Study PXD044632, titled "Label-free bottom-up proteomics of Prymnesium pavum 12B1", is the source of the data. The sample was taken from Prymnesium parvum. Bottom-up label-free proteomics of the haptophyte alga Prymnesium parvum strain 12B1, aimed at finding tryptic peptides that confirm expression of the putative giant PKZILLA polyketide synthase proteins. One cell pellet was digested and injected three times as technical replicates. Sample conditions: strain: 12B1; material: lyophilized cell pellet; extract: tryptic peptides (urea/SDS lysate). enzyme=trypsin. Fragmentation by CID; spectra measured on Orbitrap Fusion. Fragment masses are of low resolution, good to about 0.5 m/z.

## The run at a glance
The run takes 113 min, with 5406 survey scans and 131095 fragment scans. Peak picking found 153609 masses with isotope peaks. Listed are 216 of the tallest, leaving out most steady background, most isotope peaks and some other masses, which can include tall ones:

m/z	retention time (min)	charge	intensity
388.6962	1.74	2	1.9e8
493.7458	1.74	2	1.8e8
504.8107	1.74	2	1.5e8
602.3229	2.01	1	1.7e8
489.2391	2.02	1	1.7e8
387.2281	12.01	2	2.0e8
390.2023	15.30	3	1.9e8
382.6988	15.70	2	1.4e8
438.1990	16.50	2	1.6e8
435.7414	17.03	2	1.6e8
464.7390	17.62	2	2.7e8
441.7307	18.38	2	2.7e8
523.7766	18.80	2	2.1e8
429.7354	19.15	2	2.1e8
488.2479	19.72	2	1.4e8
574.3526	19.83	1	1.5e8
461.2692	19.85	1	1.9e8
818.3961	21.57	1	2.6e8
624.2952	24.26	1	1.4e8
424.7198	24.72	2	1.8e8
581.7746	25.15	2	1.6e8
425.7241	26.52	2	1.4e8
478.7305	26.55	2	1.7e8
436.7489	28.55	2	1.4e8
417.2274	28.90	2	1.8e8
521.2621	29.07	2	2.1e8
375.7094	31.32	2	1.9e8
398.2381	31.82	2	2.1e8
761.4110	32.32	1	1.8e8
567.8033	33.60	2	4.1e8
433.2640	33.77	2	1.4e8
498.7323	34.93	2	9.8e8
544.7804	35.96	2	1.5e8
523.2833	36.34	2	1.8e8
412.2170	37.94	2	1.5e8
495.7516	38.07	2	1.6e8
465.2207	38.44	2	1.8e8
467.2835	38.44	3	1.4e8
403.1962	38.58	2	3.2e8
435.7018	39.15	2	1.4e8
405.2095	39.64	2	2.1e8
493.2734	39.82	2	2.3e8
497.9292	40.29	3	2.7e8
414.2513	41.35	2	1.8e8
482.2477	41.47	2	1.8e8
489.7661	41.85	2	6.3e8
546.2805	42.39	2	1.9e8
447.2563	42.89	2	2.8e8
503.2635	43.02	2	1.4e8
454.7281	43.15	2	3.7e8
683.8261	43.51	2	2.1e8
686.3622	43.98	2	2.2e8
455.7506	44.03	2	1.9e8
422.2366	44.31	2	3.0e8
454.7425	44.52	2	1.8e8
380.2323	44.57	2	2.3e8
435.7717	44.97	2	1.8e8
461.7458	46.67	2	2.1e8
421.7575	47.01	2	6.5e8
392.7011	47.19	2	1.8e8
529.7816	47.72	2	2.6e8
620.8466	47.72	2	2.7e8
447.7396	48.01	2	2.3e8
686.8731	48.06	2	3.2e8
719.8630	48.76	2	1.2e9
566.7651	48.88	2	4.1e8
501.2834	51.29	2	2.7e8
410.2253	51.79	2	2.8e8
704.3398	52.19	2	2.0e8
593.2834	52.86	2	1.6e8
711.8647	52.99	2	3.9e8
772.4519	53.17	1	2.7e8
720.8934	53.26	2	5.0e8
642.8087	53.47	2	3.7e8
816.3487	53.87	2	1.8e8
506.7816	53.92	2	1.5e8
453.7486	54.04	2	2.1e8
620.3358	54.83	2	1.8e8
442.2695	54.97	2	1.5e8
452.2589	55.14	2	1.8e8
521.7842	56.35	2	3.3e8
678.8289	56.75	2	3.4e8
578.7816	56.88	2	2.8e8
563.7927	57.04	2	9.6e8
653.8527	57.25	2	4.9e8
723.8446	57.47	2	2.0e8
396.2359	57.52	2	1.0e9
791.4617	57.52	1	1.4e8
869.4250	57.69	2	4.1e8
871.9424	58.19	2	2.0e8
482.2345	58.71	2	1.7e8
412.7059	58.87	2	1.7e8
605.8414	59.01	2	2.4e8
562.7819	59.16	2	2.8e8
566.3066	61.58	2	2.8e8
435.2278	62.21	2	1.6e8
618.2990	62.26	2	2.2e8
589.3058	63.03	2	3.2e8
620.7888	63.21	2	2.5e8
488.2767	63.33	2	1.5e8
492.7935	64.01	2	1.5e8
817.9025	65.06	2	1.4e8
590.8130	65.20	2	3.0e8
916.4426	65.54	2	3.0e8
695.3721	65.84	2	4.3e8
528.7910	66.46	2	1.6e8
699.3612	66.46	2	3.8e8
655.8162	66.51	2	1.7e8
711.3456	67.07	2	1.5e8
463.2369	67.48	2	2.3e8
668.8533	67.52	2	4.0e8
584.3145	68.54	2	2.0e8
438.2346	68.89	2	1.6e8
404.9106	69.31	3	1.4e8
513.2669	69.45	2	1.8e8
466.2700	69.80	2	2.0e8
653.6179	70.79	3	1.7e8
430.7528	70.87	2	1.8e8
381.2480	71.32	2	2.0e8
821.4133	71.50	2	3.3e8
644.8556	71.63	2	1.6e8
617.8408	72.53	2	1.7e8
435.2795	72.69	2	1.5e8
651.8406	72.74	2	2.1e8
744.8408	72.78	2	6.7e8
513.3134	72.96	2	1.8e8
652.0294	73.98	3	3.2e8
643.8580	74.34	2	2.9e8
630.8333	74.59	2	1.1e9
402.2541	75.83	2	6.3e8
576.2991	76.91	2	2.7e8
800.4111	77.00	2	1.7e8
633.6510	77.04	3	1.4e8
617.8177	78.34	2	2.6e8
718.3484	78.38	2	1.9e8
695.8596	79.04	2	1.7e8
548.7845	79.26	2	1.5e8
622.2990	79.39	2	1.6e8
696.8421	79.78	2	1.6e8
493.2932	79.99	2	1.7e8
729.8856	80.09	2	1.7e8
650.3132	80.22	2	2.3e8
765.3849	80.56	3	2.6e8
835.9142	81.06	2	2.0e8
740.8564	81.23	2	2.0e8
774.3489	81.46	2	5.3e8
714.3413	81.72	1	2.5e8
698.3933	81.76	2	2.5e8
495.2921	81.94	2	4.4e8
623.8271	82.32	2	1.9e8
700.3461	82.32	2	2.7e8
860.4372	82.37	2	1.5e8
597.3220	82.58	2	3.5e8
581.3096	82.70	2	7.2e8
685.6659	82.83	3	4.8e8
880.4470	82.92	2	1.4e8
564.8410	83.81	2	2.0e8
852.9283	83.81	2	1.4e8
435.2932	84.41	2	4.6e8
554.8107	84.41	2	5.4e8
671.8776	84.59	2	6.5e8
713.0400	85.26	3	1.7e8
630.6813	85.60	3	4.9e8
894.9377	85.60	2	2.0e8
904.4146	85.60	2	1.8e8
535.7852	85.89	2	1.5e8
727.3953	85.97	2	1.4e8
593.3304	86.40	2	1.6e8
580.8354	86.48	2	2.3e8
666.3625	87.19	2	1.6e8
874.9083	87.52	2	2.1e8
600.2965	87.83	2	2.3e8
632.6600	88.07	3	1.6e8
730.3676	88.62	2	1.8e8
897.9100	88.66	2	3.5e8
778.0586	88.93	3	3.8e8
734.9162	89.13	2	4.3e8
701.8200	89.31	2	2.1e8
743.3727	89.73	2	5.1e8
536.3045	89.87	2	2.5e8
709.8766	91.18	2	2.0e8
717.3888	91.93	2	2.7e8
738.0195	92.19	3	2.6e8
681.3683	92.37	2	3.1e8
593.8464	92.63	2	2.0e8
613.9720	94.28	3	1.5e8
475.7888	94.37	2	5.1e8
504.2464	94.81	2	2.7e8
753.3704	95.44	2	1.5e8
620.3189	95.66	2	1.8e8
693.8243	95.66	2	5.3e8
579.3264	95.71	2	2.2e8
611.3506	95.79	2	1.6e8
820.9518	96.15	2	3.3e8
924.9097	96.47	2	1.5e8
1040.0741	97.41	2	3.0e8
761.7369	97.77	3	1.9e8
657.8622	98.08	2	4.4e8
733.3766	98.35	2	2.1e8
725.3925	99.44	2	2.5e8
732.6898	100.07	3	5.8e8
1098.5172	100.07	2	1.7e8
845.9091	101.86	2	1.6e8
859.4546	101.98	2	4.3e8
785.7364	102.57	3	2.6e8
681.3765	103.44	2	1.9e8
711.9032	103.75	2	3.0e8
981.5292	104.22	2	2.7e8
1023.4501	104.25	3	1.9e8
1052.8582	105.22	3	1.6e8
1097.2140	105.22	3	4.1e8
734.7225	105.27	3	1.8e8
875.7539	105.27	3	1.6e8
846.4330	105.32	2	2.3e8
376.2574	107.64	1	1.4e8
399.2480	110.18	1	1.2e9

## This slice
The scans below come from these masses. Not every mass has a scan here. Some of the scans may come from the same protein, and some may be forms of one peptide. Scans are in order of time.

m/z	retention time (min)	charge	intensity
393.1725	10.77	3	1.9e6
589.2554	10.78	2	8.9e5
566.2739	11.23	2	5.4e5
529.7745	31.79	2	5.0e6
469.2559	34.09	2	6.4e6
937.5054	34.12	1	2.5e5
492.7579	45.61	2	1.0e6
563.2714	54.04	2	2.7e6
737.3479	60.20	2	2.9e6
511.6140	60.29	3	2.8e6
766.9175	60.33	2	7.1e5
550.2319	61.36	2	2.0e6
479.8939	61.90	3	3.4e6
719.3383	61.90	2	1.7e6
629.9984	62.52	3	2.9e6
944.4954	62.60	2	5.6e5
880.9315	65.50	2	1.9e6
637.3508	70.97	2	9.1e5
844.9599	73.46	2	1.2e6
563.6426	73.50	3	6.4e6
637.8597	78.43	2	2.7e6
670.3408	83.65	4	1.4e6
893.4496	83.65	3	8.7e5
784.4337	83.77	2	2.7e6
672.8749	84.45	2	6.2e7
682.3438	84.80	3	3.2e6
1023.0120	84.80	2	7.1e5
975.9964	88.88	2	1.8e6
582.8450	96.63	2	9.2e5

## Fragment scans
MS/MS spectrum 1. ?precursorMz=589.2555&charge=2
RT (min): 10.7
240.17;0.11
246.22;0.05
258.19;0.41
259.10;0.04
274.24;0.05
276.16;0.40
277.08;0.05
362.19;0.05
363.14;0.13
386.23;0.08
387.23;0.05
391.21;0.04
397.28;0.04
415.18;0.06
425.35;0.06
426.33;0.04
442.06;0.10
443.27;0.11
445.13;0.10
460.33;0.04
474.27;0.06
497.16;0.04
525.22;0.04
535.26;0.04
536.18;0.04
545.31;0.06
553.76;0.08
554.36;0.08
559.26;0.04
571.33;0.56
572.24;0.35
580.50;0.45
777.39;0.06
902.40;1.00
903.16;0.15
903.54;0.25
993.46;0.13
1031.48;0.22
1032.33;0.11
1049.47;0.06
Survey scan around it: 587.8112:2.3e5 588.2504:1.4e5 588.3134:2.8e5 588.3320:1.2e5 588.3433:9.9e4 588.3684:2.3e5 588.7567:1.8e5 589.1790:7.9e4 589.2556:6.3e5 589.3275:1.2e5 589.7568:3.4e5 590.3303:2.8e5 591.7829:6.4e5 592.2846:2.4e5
Shortlist: {"AGC(cam)RPNMDEK": "99%"}
Protein: dihydroxy-acid dehydratase (AB1Y20_002316, A0AB34J8S5)
Annotated peaks: y2-H2O at 258.19; y2 at 276.16; y3 at 391.21; b4 at 445.13; y9^2+ at 553.76; parent-H2O^2+ at 580.50; b8 at 902.40; b9 or y8-H2O at 1031.48; y8 at 1049.47

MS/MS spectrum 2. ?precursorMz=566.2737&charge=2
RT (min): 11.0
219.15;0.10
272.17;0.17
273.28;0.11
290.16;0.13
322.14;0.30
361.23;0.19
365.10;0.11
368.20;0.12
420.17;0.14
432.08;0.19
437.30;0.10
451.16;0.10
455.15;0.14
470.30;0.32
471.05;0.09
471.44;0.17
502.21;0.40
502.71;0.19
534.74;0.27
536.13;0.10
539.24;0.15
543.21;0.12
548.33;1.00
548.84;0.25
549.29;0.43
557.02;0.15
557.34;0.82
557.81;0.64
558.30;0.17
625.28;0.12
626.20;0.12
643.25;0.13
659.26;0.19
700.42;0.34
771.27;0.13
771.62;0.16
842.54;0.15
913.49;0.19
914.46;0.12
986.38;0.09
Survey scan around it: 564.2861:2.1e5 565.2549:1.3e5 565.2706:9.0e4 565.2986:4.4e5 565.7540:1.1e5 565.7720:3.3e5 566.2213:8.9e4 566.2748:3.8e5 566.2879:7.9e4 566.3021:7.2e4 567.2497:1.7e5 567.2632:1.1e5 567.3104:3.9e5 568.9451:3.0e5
Shortlist: {"AM(ox)AAAGPEAQAK": "99%"}
Protein: Major vault protein (AB1Y20_012266, A0AB34IRM6)
Annotated peaks: b2 at 219.15; b3-H2O at 272.17; b3 at 290.16; y6^2+ at 322.14; b4 at 361.23; parent-H2O^2+ at 557.34; y6 at 643.25; y7 at 700.42; y9 at 842.54; y10 at 913.49

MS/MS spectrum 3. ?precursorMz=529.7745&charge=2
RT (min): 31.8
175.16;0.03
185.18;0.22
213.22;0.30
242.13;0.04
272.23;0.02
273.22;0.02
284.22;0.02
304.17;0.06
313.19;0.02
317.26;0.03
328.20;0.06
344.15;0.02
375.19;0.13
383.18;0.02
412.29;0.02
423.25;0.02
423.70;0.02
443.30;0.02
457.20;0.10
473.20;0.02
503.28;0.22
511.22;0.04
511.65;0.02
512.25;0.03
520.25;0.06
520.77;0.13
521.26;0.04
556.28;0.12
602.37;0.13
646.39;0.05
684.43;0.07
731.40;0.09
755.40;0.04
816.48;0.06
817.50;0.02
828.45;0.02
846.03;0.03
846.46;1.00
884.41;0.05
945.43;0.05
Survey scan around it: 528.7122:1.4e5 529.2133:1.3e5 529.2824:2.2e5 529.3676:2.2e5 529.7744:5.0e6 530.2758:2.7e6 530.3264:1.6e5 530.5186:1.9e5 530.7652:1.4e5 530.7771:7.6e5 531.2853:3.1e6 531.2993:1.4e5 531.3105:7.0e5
Shortlist: {"IVDEVQAER": "99%"}
Protein: Major vault protein (AB1Y20_012266, A0AB34IRM6)
Annotated peaks: y1 at 175.16; a2 at 185.18; b2 at 213.22; y2 at 304.17; b3 at 328.20; y3 at 375.19; b4 at 457.20; y4 at 503.28; parent-H2O^2+ at 520.77; b5 at 556.28; y5 at 602.37; b6 at 684.43; y6 at 731.40; b7 at 755.40; y7-H2O at 828.45; y7 at 846.46; b8 at 884.41; y8 at 945.43

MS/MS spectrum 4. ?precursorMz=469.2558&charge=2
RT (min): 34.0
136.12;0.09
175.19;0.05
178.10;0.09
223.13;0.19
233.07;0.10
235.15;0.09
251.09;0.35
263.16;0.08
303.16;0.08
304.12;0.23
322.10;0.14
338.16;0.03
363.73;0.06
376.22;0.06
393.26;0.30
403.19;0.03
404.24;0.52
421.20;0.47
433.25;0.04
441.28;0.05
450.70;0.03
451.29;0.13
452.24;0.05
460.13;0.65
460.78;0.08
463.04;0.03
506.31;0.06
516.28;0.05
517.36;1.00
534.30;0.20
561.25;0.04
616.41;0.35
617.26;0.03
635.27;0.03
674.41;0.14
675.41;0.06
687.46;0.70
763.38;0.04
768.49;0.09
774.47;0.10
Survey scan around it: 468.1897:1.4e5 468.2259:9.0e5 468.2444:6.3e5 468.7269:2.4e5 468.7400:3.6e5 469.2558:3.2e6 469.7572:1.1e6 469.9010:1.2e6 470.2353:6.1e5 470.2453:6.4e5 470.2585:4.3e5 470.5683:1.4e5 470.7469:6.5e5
Shortlist: {"YSAVITQR": "99%"}
Protein: dihydroxy-acid dehydratase (AB1Y20_002316, A0AB34J8S5)
Annotated peaks: y1 at 175.19; a2 at 223.13; b2-H2O at 233.07; b2 at 251.09; y2 at 303.16; b3-H2O at 304.12; b3 at 322.10; a4 at 393.26; b4-H2O at 403.19; y3 at 404.24; b4 at 421.20; parent-H2O^2+ at 460.13; a5 at 506.31; b5-H2O at 516.28; y4 at 517.36; b5 at 534.30; y5 at 616.41; b6 at 635.27; y6 at 687.46; b7 at 763.38; y7 at 774.47

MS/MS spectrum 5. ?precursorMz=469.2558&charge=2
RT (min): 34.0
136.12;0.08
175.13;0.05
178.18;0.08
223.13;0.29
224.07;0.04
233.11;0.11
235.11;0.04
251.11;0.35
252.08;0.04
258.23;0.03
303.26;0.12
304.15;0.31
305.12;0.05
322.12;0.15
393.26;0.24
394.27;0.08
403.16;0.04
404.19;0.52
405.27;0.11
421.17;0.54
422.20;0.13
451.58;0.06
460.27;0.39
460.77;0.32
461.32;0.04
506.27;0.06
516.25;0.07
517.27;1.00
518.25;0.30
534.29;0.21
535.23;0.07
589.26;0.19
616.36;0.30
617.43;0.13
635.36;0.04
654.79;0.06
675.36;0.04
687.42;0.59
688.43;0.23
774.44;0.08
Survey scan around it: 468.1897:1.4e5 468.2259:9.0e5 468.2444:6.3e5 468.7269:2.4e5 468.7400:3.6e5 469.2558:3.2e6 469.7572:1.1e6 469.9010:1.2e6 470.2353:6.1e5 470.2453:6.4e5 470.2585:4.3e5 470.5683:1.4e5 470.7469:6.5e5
Same precursor as scan 4 and at about the same time. The peaks in common include that scan's b6, y1, y2, y3, y4, y5, y6 and y7.
Shortlist: {"YSAVITQR": "99%"}
Protein: dihydroxy-acid dehydratase (AB1Y20_002316, A0AB34J8S5)
Annotated peaks: y1 at 175.13; a2 at 223.13; b2-H2O at 233.11; b2 at 251.11; y2 at 303.26; b3-H2O at 304.15; b3 at 322.12; b4-H2O at 403.16; y3 at 404.19; y3 13C at 405.27; b4 at 421.17; b4 13C at 422.20; parent-H2O^2+ at 460.27; a5 at 506.27; b5-H2O at 516.25; y4 at 517.27; y4 13C at 518.25; b5 at 534.29; b5 13C at 535.23; y5 at 616.36; y5 13C at 617.43; b6 at 635.36; y6 at 687.42; y6 13C at 688.43; y7 at 774.44

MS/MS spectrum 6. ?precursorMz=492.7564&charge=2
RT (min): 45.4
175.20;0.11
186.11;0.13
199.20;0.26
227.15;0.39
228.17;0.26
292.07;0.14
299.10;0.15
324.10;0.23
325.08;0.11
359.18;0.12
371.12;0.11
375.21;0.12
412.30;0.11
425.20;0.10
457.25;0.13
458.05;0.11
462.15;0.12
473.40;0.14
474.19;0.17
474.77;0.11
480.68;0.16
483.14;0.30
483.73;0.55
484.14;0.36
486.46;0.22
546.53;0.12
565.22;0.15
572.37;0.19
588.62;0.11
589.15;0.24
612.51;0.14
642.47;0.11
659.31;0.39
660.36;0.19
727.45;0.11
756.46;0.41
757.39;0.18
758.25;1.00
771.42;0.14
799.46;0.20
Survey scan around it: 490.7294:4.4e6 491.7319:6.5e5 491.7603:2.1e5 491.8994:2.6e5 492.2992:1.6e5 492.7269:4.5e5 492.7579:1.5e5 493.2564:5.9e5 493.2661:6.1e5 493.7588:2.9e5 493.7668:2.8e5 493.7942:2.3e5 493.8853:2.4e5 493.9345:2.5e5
Shortlist: {"DAANELPVR": "60%", "another sequence or form": "40%"}
Protein: Uncharacterized protein (AB1Y20_023232, A0AB34JES4), if the peptide is right
Annotated peaks: y1 at 175.20; y3 at 371.12; b5-H2O at 483.14; parent-H2O^2+ at 483.73; y6 at 727.45

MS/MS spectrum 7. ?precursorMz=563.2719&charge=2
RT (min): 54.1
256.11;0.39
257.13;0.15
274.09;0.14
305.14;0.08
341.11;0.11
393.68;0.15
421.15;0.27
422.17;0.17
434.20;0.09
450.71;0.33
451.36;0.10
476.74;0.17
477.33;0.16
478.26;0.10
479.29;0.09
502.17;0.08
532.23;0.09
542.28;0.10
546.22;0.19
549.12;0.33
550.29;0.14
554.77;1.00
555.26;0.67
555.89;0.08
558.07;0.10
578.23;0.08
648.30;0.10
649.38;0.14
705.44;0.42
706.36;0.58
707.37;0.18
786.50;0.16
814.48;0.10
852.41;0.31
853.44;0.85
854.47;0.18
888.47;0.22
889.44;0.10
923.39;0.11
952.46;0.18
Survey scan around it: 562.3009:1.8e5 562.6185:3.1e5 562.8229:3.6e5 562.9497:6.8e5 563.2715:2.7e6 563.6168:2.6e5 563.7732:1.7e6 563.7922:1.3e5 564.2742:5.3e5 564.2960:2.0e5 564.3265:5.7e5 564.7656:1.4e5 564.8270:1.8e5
Shortlist: {"SSVFGVDETGK": "99%"}
Protein: Major vault protein (AB1Y20_012266, A0AB34IRM6)
Annotated peaks: b3-H2O at 256.11; b3 at 274.09; y3 at 305.14; b4 at 421.15; y4 at 434.20; y5-NH3 at 532.23; y5 at 549.12; y5 13C at 550.29; y6 at 648.30; y7 at 705.44; y8 at 852.41

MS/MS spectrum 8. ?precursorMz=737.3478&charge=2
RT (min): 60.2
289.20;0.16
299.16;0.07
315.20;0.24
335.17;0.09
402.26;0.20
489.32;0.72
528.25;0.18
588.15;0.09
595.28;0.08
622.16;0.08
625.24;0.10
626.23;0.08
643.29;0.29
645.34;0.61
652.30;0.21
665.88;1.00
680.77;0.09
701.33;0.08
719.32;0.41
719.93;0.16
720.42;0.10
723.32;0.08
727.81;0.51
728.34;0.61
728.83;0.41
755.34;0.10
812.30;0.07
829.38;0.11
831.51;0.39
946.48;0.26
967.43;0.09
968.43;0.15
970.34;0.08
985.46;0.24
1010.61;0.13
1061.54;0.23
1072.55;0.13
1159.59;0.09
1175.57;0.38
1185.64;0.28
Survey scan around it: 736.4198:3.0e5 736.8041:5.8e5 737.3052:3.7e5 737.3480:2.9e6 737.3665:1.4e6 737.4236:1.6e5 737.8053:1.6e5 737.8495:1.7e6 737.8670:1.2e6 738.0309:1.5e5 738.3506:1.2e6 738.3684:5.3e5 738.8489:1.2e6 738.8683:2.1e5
Shortlist: {"LGQNDDWGVSSPAK": "99%"}
Protein: Uncharacterized protein (AB1Y20_001553, A0AB34KC04)
Annotated peaks: b3 at 299.16; y3 at 315.20; y4 at 402.26; y5 at 489.32; b5 at 528.25; b6-H2O at 625.24; b6 at 643.29; y7 at 645.34; y12^2+ at 652.30; y13^2+ at 680.77; parent-H2O^2+ at 728.34; b7-NH3 at 812.30; b7 at 829.38; y8 at 831.51; y9 at 946.48; b9-H2O at 967.43; b9-NH3 at 968.43; b9 at 985.46; y10 at 1061.54; b10 at 1072.55; b11 at 1159.59; y11 at 1175.57

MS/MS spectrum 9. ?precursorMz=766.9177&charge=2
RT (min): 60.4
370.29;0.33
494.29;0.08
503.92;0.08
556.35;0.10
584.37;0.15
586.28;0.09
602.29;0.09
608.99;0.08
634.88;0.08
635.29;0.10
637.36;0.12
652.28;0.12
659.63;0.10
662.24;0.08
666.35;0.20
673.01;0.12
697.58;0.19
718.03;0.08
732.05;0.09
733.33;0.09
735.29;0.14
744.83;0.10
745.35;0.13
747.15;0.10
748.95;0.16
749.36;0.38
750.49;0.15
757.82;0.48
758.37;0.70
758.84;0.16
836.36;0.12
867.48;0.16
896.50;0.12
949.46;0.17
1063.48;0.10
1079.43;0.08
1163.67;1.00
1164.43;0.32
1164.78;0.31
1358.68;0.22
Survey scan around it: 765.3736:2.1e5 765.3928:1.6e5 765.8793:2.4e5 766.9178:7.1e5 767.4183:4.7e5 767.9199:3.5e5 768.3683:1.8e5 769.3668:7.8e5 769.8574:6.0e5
Shortlist: {"VNRPAVMVYGGTIR": "90%"}
Protein: dihydroxy-acid dehydratase (AB1Y20_002316, A0AB34J8S5)
Annotated peaks: b3 at 370.29; b6 at 637.36; y6 at 666.35; parent-H2O^2+ at 758.37; b8 at 867.48; y8 at 896.50; y11 at 1163.67; b13 at 1358.68

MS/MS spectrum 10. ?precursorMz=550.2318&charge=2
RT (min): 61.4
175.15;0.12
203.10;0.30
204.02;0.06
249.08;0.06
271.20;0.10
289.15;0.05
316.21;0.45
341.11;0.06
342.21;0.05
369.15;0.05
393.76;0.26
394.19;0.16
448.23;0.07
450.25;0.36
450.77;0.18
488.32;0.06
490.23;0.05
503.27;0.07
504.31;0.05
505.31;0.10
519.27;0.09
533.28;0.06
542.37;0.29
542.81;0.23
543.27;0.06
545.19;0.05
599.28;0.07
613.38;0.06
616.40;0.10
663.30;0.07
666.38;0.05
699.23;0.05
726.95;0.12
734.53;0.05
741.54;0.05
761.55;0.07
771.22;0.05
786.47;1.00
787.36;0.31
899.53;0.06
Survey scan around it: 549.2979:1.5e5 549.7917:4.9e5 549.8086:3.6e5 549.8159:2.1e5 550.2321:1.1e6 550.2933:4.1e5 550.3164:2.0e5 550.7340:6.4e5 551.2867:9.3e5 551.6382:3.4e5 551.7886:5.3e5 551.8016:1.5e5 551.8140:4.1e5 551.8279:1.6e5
Shortlist: no peptide assigned

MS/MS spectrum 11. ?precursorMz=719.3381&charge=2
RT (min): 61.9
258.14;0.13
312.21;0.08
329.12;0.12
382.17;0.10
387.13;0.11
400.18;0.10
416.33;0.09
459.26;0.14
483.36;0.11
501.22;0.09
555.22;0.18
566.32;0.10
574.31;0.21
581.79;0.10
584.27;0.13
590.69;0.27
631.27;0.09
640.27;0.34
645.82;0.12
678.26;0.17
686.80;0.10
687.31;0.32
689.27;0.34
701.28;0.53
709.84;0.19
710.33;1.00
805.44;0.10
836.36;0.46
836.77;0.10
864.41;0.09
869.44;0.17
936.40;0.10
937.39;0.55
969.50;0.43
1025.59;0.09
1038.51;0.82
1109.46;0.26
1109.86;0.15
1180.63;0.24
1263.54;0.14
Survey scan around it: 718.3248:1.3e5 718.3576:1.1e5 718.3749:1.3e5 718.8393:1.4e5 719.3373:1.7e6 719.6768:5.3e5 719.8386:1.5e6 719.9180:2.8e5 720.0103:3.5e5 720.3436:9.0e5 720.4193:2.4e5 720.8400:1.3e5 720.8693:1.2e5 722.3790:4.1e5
Shortlist: {"SAVAATTFDDFHR": "99%"}
Protein: Major vault protein (AB1Y20_012266, A0AB34IRM6)
Annotated peaks: b3 at 258.14; y2 at 312.21; b4 at 329.12; b5-H2O at 382.17; b5 at 400.18; y3 at 459.26; b6 at 501.22; y9^2+ at 555.22; y4 at 574.31; y10-H2O^2+ at 581.79; b7-H2O at 584.27; y10^2+ at 590.69; y11-H2O^2+ at 631.27; y11^2+ at 640.27; y5 at 689.27; parent-H2O^2+ at 710.33; y6 at 836.36; b9 at 864.41; y7 at 937.39; y8 at 1038.51; y9 at 1109.46; y10 at 1180.63; b12 at 1263.54

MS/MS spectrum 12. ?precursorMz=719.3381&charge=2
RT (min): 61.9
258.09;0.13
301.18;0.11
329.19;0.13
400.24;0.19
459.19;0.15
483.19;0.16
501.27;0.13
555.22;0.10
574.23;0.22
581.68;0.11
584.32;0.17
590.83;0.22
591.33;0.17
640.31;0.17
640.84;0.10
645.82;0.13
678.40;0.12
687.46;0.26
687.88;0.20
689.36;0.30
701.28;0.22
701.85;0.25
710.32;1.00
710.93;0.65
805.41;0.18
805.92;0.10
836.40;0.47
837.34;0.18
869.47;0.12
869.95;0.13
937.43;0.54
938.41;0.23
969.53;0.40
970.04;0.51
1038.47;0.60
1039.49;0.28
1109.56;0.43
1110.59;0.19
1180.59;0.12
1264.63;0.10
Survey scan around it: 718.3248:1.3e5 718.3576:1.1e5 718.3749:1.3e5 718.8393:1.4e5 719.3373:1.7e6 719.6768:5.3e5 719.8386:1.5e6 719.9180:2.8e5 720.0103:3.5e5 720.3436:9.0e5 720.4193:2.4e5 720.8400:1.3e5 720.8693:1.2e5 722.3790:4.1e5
Same precursor as scan 11 and at about the same time. Shared peaks include that scan's y6, y7, y8, y9, y9^2+, y10, y10^2+ and y11^2+.
Shortlist: {"SAVAATTFDDFHR": "99%"}
Protein: Major vault protein (AB1Y20_012266, A0AB34IRM6)
Annotated peaks: b3 at 258.09; a4 at 301.18; b4 at 329.19; b5 at 400.24; y3 at 459.19; b6-H2O at 483.19; b6 at 501.27; y9^2+ at 555.22; y4 at 574.23; b7-H2O at 584.32; y10^2+ at 590.83; y11^2+ at 640.31; y5 at 689.36; parent-H2O^2+ at 710.32; y6 at 836.40; y6 13C at 837.34; y7 at 937.43; y7 13C at 938.41; y8 at 1038.47; y8 13C at 1039.49; y9 at 1109.56; y9 13C at 1110.59; y10 at 1180.59

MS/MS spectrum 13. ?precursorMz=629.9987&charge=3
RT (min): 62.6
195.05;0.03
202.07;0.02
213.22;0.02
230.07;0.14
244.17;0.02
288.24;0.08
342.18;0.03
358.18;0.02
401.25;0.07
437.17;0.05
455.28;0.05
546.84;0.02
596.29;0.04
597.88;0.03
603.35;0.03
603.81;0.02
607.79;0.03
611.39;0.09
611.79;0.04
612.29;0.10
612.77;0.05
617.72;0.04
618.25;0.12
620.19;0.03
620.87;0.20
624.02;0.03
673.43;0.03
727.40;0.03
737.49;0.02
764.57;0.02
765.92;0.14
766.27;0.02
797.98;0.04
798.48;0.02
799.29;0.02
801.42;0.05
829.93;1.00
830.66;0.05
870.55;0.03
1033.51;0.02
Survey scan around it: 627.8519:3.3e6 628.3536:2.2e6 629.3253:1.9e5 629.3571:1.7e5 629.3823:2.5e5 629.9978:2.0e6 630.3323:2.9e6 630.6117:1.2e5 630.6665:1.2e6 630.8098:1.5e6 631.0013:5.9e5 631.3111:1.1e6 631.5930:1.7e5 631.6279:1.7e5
Shortlist: {"TQGAGQAQLYATHISTIK": "99%"}
Protein: dihydroxy-acid dehydratase (AB1Y20_002316, A0AB34J8S5)
Annotated peaks: a2 at 202.07; b2 at 230.07; b4 at 358.18; y12^2+ at 673.43; y13^2+ at 737.49; b15^2+ at 764.57; y14^2+ at 765.92; y7 at 799.29; y15^2+ at 801.42; y16^2+ at 829.93; y8 at 870.55; y9 at 1033.51

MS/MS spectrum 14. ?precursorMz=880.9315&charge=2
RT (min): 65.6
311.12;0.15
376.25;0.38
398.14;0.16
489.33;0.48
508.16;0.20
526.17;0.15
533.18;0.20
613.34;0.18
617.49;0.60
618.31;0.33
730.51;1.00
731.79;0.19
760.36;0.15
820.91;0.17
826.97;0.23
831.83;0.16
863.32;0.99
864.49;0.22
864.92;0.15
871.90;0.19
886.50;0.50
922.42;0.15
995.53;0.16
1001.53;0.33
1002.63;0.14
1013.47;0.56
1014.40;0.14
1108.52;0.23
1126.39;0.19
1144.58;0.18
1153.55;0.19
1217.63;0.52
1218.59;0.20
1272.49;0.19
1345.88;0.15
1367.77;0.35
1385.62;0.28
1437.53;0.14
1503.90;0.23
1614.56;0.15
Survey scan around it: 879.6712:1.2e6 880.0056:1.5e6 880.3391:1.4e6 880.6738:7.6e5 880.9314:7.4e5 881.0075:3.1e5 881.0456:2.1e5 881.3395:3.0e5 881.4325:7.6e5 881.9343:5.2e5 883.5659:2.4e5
Shortlist: {"EQASQSEDGVLQLTQK": "99%"}
Protein: TIR domain-containing protein (AB1Y20_014418, A0AB34IEX8)
Annotated peaks: b3-H2O at 311.12; y3 at 376.25; b4-H2O at 398.14; y4 at 489.33; b5-H2O at 526.17; b6-H2O at 613.34; y5 at 617.49; y5 13C at 618.31; y6 at 730.51; b7 at 760.36; parent-H2O^2+ at 871.90; y8 at 886.50; y9 at 1001.53; y9 13C at 1002.63; b10-H2O at 1013.47; b11 at 1144.58; y11 at 1217.63; y11 13C at 1218.59; b12 at 1272.49; y12 at 1345.88; b13 at 1385.62; y14 at 1503.90

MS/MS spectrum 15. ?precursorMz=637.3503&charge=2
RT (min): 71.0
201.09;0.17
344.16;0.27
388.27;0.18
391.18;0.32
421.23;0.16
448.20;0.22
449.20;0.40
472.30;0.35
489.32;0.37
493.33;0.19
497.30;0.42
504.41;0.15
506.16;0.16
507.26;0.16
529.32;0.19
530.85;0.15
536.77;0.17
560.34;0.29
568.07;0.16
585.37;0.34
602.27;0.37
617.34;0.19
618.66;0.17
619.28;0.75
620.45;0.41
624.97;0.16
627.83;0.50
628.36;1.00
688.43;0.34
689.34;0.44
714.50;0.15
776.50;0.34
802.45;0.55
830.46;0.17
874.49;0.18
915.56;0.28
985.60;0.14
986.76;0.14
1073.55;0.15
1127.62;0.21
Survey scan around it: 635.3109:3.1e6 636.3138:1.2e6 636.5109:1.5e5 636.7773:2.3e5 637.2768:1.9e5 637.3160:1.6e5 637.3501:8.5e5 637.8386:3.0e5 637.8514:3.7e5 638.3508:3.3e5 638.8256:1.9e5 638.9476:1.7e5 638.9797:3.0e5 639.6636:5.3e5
Shortlist: {"AESALIEATAAVK": "99%"}
Protein: Major vault protein (AB1Y20_012266, A0AB34IRM6)
Annotated peaks: b2 at 201.09; y4 at 388.27; b5 at 472.30; y5 at 489.32; y6 at 560.34; b6 at 585.37; y12^2+ at 602.27; parent-H2O^2+ at 628.36; y7 at 689.34; b7 at 714.50; y8 at 802.45; y9 at 915.56; y10 at 986.76; y11 at 1073.55; b12 at 1127.62

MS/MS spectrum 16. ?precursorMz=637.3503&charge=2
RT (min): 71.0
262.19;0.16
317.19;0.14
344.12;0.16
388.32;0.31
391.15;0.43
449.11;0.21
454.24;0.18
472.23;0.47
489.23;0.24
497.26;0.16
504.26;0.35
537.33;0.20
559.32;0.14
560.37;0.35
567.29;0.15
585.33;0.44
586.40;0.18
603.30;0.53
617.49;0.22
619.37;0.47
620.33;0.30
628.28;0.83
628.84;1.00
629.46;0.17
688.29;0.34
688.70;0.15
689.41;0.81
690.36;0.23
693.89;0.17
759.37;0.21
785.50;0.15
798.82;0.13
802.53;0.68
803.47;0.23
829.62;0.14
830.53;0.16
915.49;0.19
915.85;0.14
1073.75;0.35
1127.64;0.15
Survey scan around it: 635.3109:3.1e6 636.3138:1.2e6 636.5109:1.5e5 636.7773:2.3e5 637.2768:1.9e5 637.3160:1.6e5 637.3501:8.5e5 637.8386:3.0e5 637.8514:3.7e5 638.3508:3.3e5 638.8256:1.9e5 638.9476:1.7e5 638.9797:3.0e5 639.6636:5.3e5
Same precursor as scan 15 and at about the same time. Shared peaks include scan 15's b12, y4, y5, y6, y7, y8, y9 and y11.
Shortlist: {"AESALIEATAAVK": "99%"}
Protein: Major vault protein (AB1Y20_012266, A0AB34IRM6)
Annotated peaks: y3 at 317.19; y4 at 388.32; b5-H2O at 454.24; b5 at 472.23; y5 at 489.23; y11^2+ at 537.33; y6 at 560.37; b6-H2O at 567.29; b6 at 585.33; b6 13C at 586.40; parent-H2O^2+ at 628.84; y7 at 689.41; y7 13C at 690.36; b8 or y8-NH3 at 785.50; y8 at 802.53; y8 13C at 803.47; y9 at 915.49; y11 at 1073.75; b12 at 1127.64

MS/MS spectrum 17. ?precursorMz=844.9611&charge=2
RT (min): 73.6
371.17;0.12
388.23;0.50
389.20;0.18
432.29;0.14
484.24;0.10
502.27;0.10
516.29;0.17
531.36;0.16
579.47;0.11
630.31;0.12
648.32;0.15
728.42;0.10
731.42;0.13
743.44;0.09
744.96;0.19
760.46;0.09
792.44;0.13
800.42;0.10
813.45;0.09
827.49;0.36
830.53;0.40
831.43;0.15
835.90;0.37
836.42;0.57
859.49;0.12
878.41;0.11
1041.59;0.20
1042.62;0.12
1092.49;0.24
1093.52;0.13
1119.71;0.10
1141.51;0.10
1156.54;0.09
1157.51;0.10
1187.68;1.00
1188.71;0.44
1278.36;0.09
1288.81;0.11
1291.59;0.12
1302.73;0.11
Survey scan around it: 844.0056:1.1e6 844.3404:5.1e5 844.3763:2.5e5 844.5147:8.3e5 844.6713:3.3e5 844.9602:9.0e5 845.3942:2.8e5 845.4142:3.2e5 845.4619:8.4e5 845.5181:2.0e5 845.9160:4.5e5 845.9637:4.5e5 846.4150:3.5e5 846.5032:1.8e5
Shortlist: {"ISAETPFISNLKPSGK": "90%"}
Protein: dihydroxy-acid dehydratase (AB1Y20_002316, A0AB34J8S5)
Annotated peaks: y4-NH3 at 371.17; y4 at 388.23; y4 13C at 389.20; b5-H2O at 484.24; b5 at 502.27; y5 at 516.29; b7-H2O at 728.42; y7 at 743.44; y14^2+ at 744.96; y8-NH3 at 813.45; y8 at 830.53; y8 13C at 831.43; parent-H2O^2+ at 836.42; b8 at 859.49; b11-NH3 at 1156.54; y11 at 1187.68; y11 13C at 1188.71; y12 at 1288.81

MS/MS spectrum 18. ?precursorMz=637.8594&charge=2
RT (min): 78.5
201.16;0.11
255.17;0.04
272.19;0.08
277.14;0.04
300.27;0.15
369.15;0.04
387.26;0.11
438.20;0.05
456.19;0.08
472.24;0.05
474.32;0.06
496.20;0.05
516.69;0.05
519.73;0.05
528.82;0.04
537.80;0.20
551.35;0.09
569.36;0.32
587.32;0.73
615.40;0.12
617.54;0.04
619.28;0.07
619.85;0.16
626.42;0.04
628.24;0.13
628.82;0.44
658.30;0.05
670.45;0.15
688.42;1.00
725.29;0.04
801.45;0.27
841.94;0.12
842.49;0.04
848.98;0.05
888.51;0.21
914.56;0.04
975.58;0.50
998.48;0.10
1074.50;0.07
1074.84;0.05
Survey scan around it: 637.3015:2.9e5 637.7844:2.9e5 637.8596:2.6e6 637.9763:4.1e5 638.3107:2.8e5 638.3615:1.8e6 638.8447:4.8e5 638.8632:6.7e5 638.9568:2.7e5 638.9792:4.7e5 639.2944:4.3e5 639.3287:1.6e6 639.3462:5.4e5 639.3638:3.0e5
Shortlist: {"SLVSSITPETIK": "99%"}
Protein: Major vault protein (AB1Y20_012266, A0AB34IRM6)
Annotated peaks: b2 at 201.16; a3 at 272.19; b3 at 300.27; b4-H2O at 369.15; b4 at 387.26; b5-H2O at 456.19; y4-H2O at 472.24; b5 at 474.32; y10-H2O^2+ at 528.82; y10^2+ at 537.80; b6-H2O or y5-H2O at 569.36; y5 or b6 at 587.32; parent-H2O^2+ at 628.82; b7-H2O or y6-H2O at 670.45; y6 at 688.42; y7 at 801.45; y8 at 888.51; b9 at 914.56; y9 at 975.58; y10 at 1074.50

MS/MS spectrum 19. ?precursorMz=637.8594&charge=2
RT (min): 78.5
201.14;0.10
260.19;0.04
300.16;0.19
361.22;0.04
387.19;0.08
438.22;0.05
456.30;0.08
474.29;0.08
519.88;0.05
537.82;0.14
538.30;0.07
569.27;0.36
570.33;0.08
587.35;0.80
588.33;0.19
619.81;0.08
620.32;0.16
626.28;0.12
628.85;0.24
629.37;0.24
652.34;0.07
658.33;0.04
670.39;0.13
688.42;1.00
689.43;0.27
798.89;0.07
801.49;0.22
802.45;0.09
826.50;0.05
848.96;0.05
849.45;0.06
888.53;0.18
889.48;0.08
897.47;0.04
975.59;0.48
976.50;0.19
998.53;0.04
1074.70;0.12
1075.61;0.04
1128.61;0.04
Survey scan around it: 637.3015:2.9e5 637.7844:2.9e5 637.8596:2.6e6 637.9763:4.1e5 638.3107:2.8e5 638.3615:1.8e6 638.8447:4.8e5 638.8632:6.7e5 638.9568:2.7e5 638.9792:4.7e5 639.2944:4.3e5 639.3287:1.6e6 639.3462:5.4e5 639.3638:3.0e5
The same precursor as scan 18 and at about the same time. The peaks in common include scan 18's b4, b5, y6, y7, y8, y9, y10 and y10^2+.
Shortlist: {"SLVSSITPETIK": "99%"}
Protein: Major vault protein (AB1Y20_012266, A0AB34IRM6)
Annotated peaks: b2 at 201.14; y2 at 260.19; b3 at 300.16; y3 at 361.22; b4 at 387.19; b5-H2O at 456.30; b5 at 474.29; y10^2+ at 537.82; b6-H2O or y5-H2O at 569.27; y5 or b6 at 587.35; parent-H2O^2+ at 628.85; b7-H2O or y6-H2O at 670.39; y6 at 688.42; y6 13C at 689.43; y7 at 801.49; y7 13C at 802.45; y8 at 888.53; y8 13C at 889.48; b9-NH3 at 897.47; y9 at 975.59; y9 13C at 976.50; b10-NH3 at 998.53; y10 at 1074.70; y10 13C at 1075.61; b11 at 1128.61

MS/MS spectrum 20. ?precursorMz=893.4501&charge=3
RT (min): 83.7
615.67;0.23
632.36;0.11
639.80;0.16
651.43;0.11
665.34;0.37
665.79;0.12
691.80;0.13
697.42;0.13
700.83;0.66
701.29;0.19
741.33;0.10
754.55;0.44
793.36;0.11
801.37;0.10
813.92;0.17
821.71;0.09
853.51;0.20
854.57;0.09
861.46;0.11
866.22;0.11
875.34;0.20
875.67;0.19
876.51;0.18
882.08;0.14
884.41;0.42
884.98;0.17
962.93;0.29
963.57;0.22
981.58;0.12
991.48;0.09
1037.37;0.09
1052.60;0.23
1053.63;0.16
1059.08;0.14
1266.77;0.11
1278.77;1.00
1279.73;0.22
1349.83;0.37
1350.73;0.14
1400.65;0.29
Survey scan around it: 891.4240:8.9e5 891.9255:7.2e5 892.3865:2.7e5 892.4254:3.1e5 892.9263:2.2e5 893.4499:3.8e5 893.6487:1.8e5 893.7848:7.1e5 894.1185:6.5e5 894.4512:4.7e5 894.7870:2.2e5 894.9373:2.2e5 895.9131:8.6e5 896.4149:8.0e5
Shortlist: {"FSGGSHGFC(cam)VGHVAPEAQVGGPIALVK": "90%"}
Protein: dihydroxy-acid dehydratase (AB1Y20_002316, A0AB34J8S5)
Annotated peaks: y13^2+ at 639.80; b13^2+ at 665.34; b14-H2O^2+ at 691.80; y7 at 697.42; b14^2+ at 700.83; y8 at 754.55; y16^2+ at 793.36; b16^2+ at 813.92; y9 at 853.51; y9 13C at 854.57; b19^2+ at 962.93; y10 at 981.58; b20^2+ at 991.48; y11 at 1052.60; y13 at 1278.77; y13 13C at 1279.73; y14 at 1349.83; y14 13C at 1350.73; b14 at 1400.65

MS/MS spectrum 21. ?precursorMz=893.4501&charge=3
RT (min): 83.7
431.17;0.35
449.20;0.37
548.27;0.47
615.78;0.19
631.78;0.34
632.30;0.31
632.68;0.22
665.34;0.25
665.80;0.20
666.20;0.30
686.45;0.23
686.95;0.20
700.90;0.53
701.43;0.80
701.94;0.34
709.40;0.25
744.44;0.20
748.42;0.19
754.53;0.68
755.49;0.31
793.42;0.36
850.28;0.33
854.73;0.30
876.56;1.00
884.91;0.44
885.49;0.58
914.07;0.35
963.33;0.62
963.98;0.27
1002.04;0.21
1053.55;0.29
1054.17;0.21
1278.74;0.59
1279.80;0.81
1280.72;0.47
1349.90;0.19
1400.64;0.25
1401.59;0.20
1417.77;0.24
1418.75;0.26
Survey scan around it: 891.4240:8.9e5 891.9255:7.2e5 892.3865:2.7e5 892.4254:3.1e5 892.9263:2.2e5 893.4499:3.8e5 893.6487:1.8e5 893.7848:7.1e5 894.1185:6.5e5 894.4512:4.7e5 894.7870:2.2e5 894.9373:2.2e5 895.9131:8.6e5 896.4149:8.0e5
The same precursor as scan 20 and at about the same time. The peaks in common include that scan's b13^2+, b14, b14^2+, b19^2+, y8, y13, y14 and y16^2+.
Shortlist: {"FSGGSHGFC(cam)VGHVAPEAQVGGPIALVK": "60%", "another sequence or form": "40%"}
Protein: dihydroxy-acid dehydratase (AB1Y20_002316, A0AB34J8S5), if the peptide is right
Annotated peaks: y17^3+ at 548.27; b12^2+ at 615.78; b13^2+ at 665.34; b14^2+ at 700.90; y22^3+ at 748.42; y8 at 754.53; y8 13C at 755.49; y16^2+ at 793.42; b19^2+ at 963.33; y21^2+ at 1053.55; y13 at 1278.74; y14 at 1349.90; b14 at 1400.64; b14 13C at 1401.59

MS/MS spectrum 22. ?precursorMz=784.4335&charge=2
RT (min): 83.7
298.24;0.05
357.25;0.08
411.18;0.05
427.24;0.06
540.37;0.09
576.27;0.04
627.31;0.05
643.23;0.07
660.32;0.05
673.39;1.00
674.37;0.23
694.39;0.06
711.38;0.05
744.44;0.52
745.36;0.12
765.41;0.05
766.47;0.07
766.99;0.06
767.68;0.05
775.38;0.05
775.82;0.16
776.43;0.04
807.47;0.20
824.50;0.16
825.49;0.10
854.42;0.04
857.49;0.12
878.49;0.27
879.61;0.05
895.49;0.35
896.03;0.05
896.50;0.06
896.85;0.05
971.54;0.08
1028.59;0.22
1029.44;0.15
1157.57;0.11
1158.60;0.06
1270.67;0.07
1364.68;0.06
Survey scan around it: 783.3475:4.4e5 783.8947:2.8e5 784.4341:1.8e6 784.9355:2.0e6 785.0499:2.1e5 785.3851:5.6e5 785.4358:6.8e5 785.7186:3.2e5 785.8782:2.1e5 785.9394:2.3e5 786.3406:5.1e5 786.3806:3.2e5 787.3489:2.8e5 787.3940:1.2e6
Shortlist: {"IAILEGNLAPEGSVGK": "99%"}
Protein: dihydroxy-acid dehydratase (AB1Y20_002316, A0AB34J8S5)
Annotated peaks: b3 at 298.24; b4 at 411.18; b5 at 540.37; y6 at 576.27; y7 at 673.39; y7 13C at 674.37; b7-NH3 at 694.39; b7 at 711.38; y8 at 744.44; y8 13C at 745.36; parent-H2O^2+ at 775.38; b8-NH3 at 807.47; b8 at 824.50; b8 13C at 825.49; y9 at 857.49; b9-NH3 at 878.49; b9-NH3 13C at 879.61; b9 at 895.49; y10 at 971.54; y11 at 1028.59; y11 13C at 1029.44; y12 at 1157.57; y12 13C at 1158.60; y13 at 1270.67; b14 at 1364.68

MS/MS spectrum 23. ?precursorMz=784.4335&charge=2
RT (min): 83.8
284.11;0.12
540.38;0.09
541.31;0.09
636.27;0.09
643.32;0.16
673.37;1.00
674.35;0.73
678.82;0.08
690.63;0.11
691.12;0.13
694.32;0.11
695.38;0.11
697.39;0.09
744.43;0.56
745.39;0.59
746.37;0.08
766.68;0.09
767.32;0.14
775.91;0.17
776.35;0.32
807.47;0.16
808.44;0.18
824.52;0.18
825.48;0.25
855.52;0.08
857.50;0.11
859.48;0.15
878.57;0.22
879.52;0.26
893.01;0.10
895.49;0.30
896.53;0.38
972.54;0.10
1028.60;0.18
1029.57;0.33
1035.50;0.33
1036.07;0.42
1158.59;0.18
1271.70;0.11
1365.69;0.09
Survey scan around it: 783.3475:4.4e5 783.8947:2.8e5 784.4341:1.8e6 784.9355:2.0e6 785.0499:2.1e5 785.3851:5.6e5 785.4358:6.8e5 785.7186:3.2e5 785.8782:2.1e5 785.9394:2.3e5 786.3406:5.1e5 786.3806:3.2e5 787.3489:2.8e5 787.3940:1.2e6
Same precursor as scan 22 and at about the same time. Shared peaks include scan 22's b5, b8, b9, y7, y8, y9 and y11.
Shortlist: {"IAILEGNLAPEGSVGK": "90%"}
Protein: dihydroxy-acid dehydratase (AB1Y20_002316, A0AB34J8S5)
Annotated peaks: b5 at 540.38; y7 at 673.37; b7-NH3 at 694.32; y8 at 744.43; parent-NH3^2+ at 776.35; b8-NH3 at 807.47; b8 at 824.52; y9 at 857.50; b9-NH3 at 878.57; b9 at 895.49; y11 at 1028.60; y14-H2O at 1365.69

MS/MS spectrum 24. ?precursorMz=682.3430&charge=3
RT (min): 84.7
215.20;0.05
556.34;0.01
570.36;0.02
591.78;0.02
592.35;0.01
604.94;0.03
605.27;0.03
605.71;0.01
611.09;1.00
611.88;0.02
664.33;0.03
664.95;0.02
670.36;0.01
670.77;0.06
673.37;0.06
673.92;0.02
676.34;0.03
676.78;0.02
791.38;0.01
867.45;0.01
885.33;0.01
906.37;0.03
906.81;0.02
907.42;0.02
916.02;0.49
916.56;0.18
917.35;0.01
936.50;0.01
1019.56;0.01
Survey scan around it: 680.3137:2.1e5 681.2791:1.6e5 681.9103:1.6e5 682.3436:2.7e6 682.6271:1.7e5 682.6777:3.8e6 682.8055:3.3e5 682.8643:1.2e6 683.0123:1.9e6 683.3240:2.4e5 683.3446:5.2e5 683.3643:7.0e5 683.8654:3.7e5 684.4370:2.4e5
Shortlist: {"LTPSEYVHVLDSNSNITR": "90%"}
Protein: Major vault protein (AB1Y20_012266, A0AB34IRM6)
Annotated peaks: b2 at 215.20; y16^3+ at 611.09; b6-H2O at 673.37; y8 at 906.37; y16^2+ at 916.02; y9 at 1019.56

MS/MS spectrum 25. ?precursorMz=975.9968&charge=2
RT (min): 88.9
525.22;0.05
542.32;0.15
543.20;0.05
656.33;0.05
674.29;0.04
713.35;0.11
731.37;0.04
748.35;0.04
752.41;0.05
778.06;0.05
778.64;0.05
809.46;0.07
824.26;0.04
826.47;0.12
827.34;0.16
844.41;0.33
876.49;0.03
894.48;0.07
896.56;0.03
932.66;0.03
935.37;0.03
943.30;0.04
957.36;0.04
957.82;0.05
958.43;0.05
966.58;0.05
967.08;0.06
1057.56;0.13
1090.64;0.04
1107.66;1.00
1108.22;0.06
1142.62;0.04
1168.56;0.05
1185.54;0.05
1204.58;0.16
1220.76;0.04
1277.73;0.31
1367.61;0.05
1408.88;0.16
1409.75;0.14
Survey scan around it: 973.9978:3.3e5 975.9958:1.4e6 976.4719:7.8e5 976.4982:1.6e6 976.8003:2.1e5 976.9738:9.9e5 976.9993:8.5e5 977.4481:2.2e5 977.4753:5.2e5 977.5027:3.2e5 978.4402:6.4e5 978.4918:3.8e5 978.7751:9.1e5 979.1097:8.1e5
Shortlist: {"EANDIMGLPNSGPLPAQVK": "90%"}
Protein: TIR domain-containing protein (AB1Y20_014418, A0AB34IEX8)
Annotated peaks: b5-H2O at 525.22; y5 at 542.32; b5 at 543.20; b6-H2O at 656.33; b6 at 674.29; b7-H2O at 713.35; b7 at 731.37; y7 at 752.41; y8 at 809.46; b8-H2O at 826.47; b8-NH3 at 827.34; b8 at 844.41; y9 at 896.56; parent-H2O^2+ at 967.08; y11-NH3 at 1090.64; y11 at 1107.66; b11 at 1142.62; y12 at 1220.76; y13 at 1277.73; y14 at 1408.88

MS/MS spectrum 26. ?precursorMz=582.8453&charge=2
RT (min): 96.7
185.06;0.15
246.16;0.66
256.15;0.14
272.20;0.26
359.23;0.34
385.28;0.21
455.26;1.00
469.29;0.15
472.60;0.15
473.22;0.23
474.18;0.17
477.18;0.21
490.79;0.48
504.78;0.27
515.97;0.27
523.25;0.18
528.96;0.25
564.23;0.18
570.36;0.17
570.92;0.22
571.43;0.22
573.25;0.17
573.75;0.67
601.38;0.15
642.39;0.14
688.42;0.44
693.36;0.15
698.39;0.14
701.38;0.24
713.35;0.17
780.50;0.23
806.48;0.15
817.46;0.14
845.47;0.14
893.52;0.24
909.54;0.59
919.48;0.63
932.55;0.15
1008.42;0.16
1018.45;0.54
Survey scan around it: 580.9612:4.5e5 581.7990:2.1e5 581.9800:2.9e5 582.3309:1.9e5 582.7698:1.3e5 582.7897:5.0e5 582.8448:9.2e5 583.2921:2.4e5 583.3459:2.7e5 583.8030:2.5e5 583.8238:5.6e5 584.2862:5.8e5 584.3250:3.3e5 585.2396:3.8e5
Shortlist: {"LAAPVAAWLPR": "99%"}
Protein: Calponin-homology (CH) domain-containing protein (AB1Y20_004904, A0AB34IZJ4)
Annotated peaks: b2 at 185.06; b3 at 256.15; y2 at 272.20; y3 at 385.28; y8^2+ at 455.26; y9^2+ at 490.79; b6 at 523.25; y4 at 571.43; parent-H2O^2+ at 573.75; y5 at 642.39; y6 at 713.35; b8 at 780.50; b9 at 893.52; y8 at 909.54

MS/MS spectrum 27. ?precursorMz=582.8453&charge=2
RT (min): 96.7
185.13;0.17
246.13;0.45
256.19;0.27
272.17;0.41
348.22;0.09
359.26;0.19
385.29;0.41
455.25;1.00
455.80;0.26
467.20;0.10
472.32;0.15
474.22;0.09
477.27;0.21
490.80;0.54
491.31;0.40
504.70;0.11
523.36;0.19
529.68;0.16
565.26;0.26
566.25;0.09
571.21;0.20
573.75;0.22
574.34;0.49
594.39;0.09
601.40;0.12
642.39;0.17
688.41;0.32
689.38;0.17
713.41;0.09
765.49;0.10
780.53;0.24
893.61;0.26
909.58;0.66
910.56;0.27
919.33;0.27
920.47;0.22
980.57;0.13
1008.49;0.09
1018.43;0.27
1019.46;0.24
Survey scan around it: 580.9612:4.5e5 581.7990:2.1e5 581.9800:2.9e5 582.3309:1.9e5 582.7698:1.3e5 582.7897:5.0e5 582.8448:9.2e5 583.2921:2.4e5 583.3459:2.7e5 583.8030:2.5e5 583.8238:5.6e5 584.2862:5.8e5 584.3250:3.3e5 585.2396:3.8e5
Same precursor as scan 26 and at about the same time. The peaks in common include that scan's b9, y2, y3, y5, y6, y8, y8^2+ and y9^2+.
Shortlist: {"LAAPVAAWLPR": "99%"}
Protein: Calponin-homology (CH) domain-containing protein (AB1Y20_004904, A0AB34IZJ4)
Annotated peaks: b2 at 185.13; b3 at 256.19; y2 at 272.17; y3 at 385.29; y8^2+ at 455.25; y9^2+ at 490.80; b6 at 523.36; parent-H2O^2+ at 574.34; b7 at 594.39; y5 at 642.39; y6 at 713.41; b8 at 780.53; b9 at 893.61; y8 at 909.58; y8 13C at 910.56; y9 at 980.57

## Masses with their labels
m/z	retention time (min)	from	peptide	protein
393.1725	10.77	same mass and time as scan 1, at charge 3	AGC(cam)RPNMDEK	dihydroxy-acid dehydratase (A0AB34J8S5)
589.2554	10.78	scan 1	AGC(cam)RPNMDEK	dihydroxy-acid dehydratase (A0AB34J8S5)
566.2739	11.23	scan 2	AM(ox)AAAGPEAQAK	Major vault protein (A0AB34IRM6)
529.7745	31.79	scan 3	IVDEVQAER	Major vault protein (A0AB34IRM6)
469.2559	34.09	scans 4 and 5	YSAVITQR	dihydroxy-acid dehydratase (A0AB34J8S5)
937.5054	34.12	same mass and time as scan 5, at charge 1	YSAVITQR	dihydroxy-acid dehydratase (A0AB34J8S5)
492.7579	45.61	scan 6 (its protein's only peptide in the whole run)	DAANELPVR (uncertain)	Uncharacterized protein (A0AB34JES4), if the peptide is right (rests on one peptide)
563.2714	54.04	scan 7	SSVFGVDETGK	Major vault protein (A0AB34IRM6)
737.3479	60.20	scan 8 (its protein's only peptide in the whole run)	LGQNDDWGVSSPAK	Uncharacterized protein (A0AB34KC04) (rests on one peptide)
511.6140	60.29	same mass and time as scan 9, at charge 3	VNRPAVMVYGGTIR	dihydroxy-acid dehydratase (A0AB34J8S5)
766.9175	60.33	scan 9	VNRPAVMVYGGTIR	dihydroxy-acid dehydratase (A0AB34J8S5)
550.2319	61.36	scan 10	unassigned	-
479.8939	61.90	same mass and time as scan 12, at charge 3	SAVAATTFDDFHR	Major vault protein (A0AB34IRM6)
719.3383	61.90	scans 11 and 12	SAVAATTFDDFHR	Major vault protein (A0AB34IRM6)
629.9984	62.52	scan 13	TQGAGQAQLYATHISTIK	dihydroxy-acid dehydratase (A0AB34J8S5)
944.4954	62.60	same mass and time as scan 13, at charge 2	TQGAGQAQLYATHISTIK	dihydroxy-acid dehydratase (A0AB34J8S5)
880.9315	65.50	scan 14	EQASQSEDGVLQLTQK	TIR domain-containing protein (A0AB34IEX8)
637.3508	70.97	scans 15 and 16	AESALIEATAAVK	Major vault protein (A0AB34IRM6)
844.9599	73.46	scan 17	ISAETPFISNLKPSGK	dihydroxy-acid dehydratase (A0AB34J8S5)
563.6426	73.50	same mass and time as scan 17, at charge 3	ISAETPFISNLKPSGK	dihydroxy-acid dehydratase (A0AB34J8S5)
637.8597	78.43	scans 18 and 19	SLVSSITPETIK	Major vault protein (A0AB34IRM6)
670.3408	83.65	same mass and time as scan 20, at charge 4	FSGGSHGFC(cam)VGHVAPEAQVGGPIALVK	dihydroxy-acid dehydratase (A0AB34J8S5)
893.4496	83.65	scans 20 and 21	FSGGSHGFC(cam)VGHVAPEAQVGGPIALVK	dihydroxy-acid dehydratase (A0AB34J8S5)
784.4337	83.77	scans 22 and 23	IAILEGNLAPEGSVGK	dihydroxy-acid dehydratase (A0AB34J8S5)
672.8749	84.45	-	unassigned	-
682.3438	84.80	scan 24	LTPSEYVHVLDSNSNITR	Major vault protein (A0AB34IRM6)
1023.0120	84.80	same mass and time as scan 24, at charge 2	LTPSEYVHVLDSNSNITR	Major vault protein (A0AB34IRM6)
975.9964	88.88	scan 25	EANDIMGLPNSGPLPAQVK	TIR domain-containing protein (A0AB34IEX8)
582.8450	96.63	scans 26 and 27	LAAPVAAWLPR	Calponin-homology (CH) domain-containing protein (A0AB34IZJ4)

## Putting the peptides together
- Scans 1, 4, 5, 9, 13, 17, 20, 22 and 23: 7 peptides of dihydroxy-acid dehydratase (AB1Y20_002316, A0AB34J8S5). These scans cover residues 58-65, 67-84, 191-214, 364-379, 446-461 and 539-565 of its 625 residues. Scan 21 may belong here too.
- Scans 2, 3, 7, 11, 12, 15, 16, 18, 19 and 24: 7 peptides of Major vault protein (AB1Y20_012266, A0AB34IRM6). These scans cover residues 31-48, 594-606, 614-624, 696-704, 733-745 and 800-823 of its 864 residues.
- Scans 14 and 25: 2 peptides of TIR domain-containing protein (AB1Y20_014418, A0AB34IEX8). These scans cover residues 338-353 and 372-390 of its 398 residues.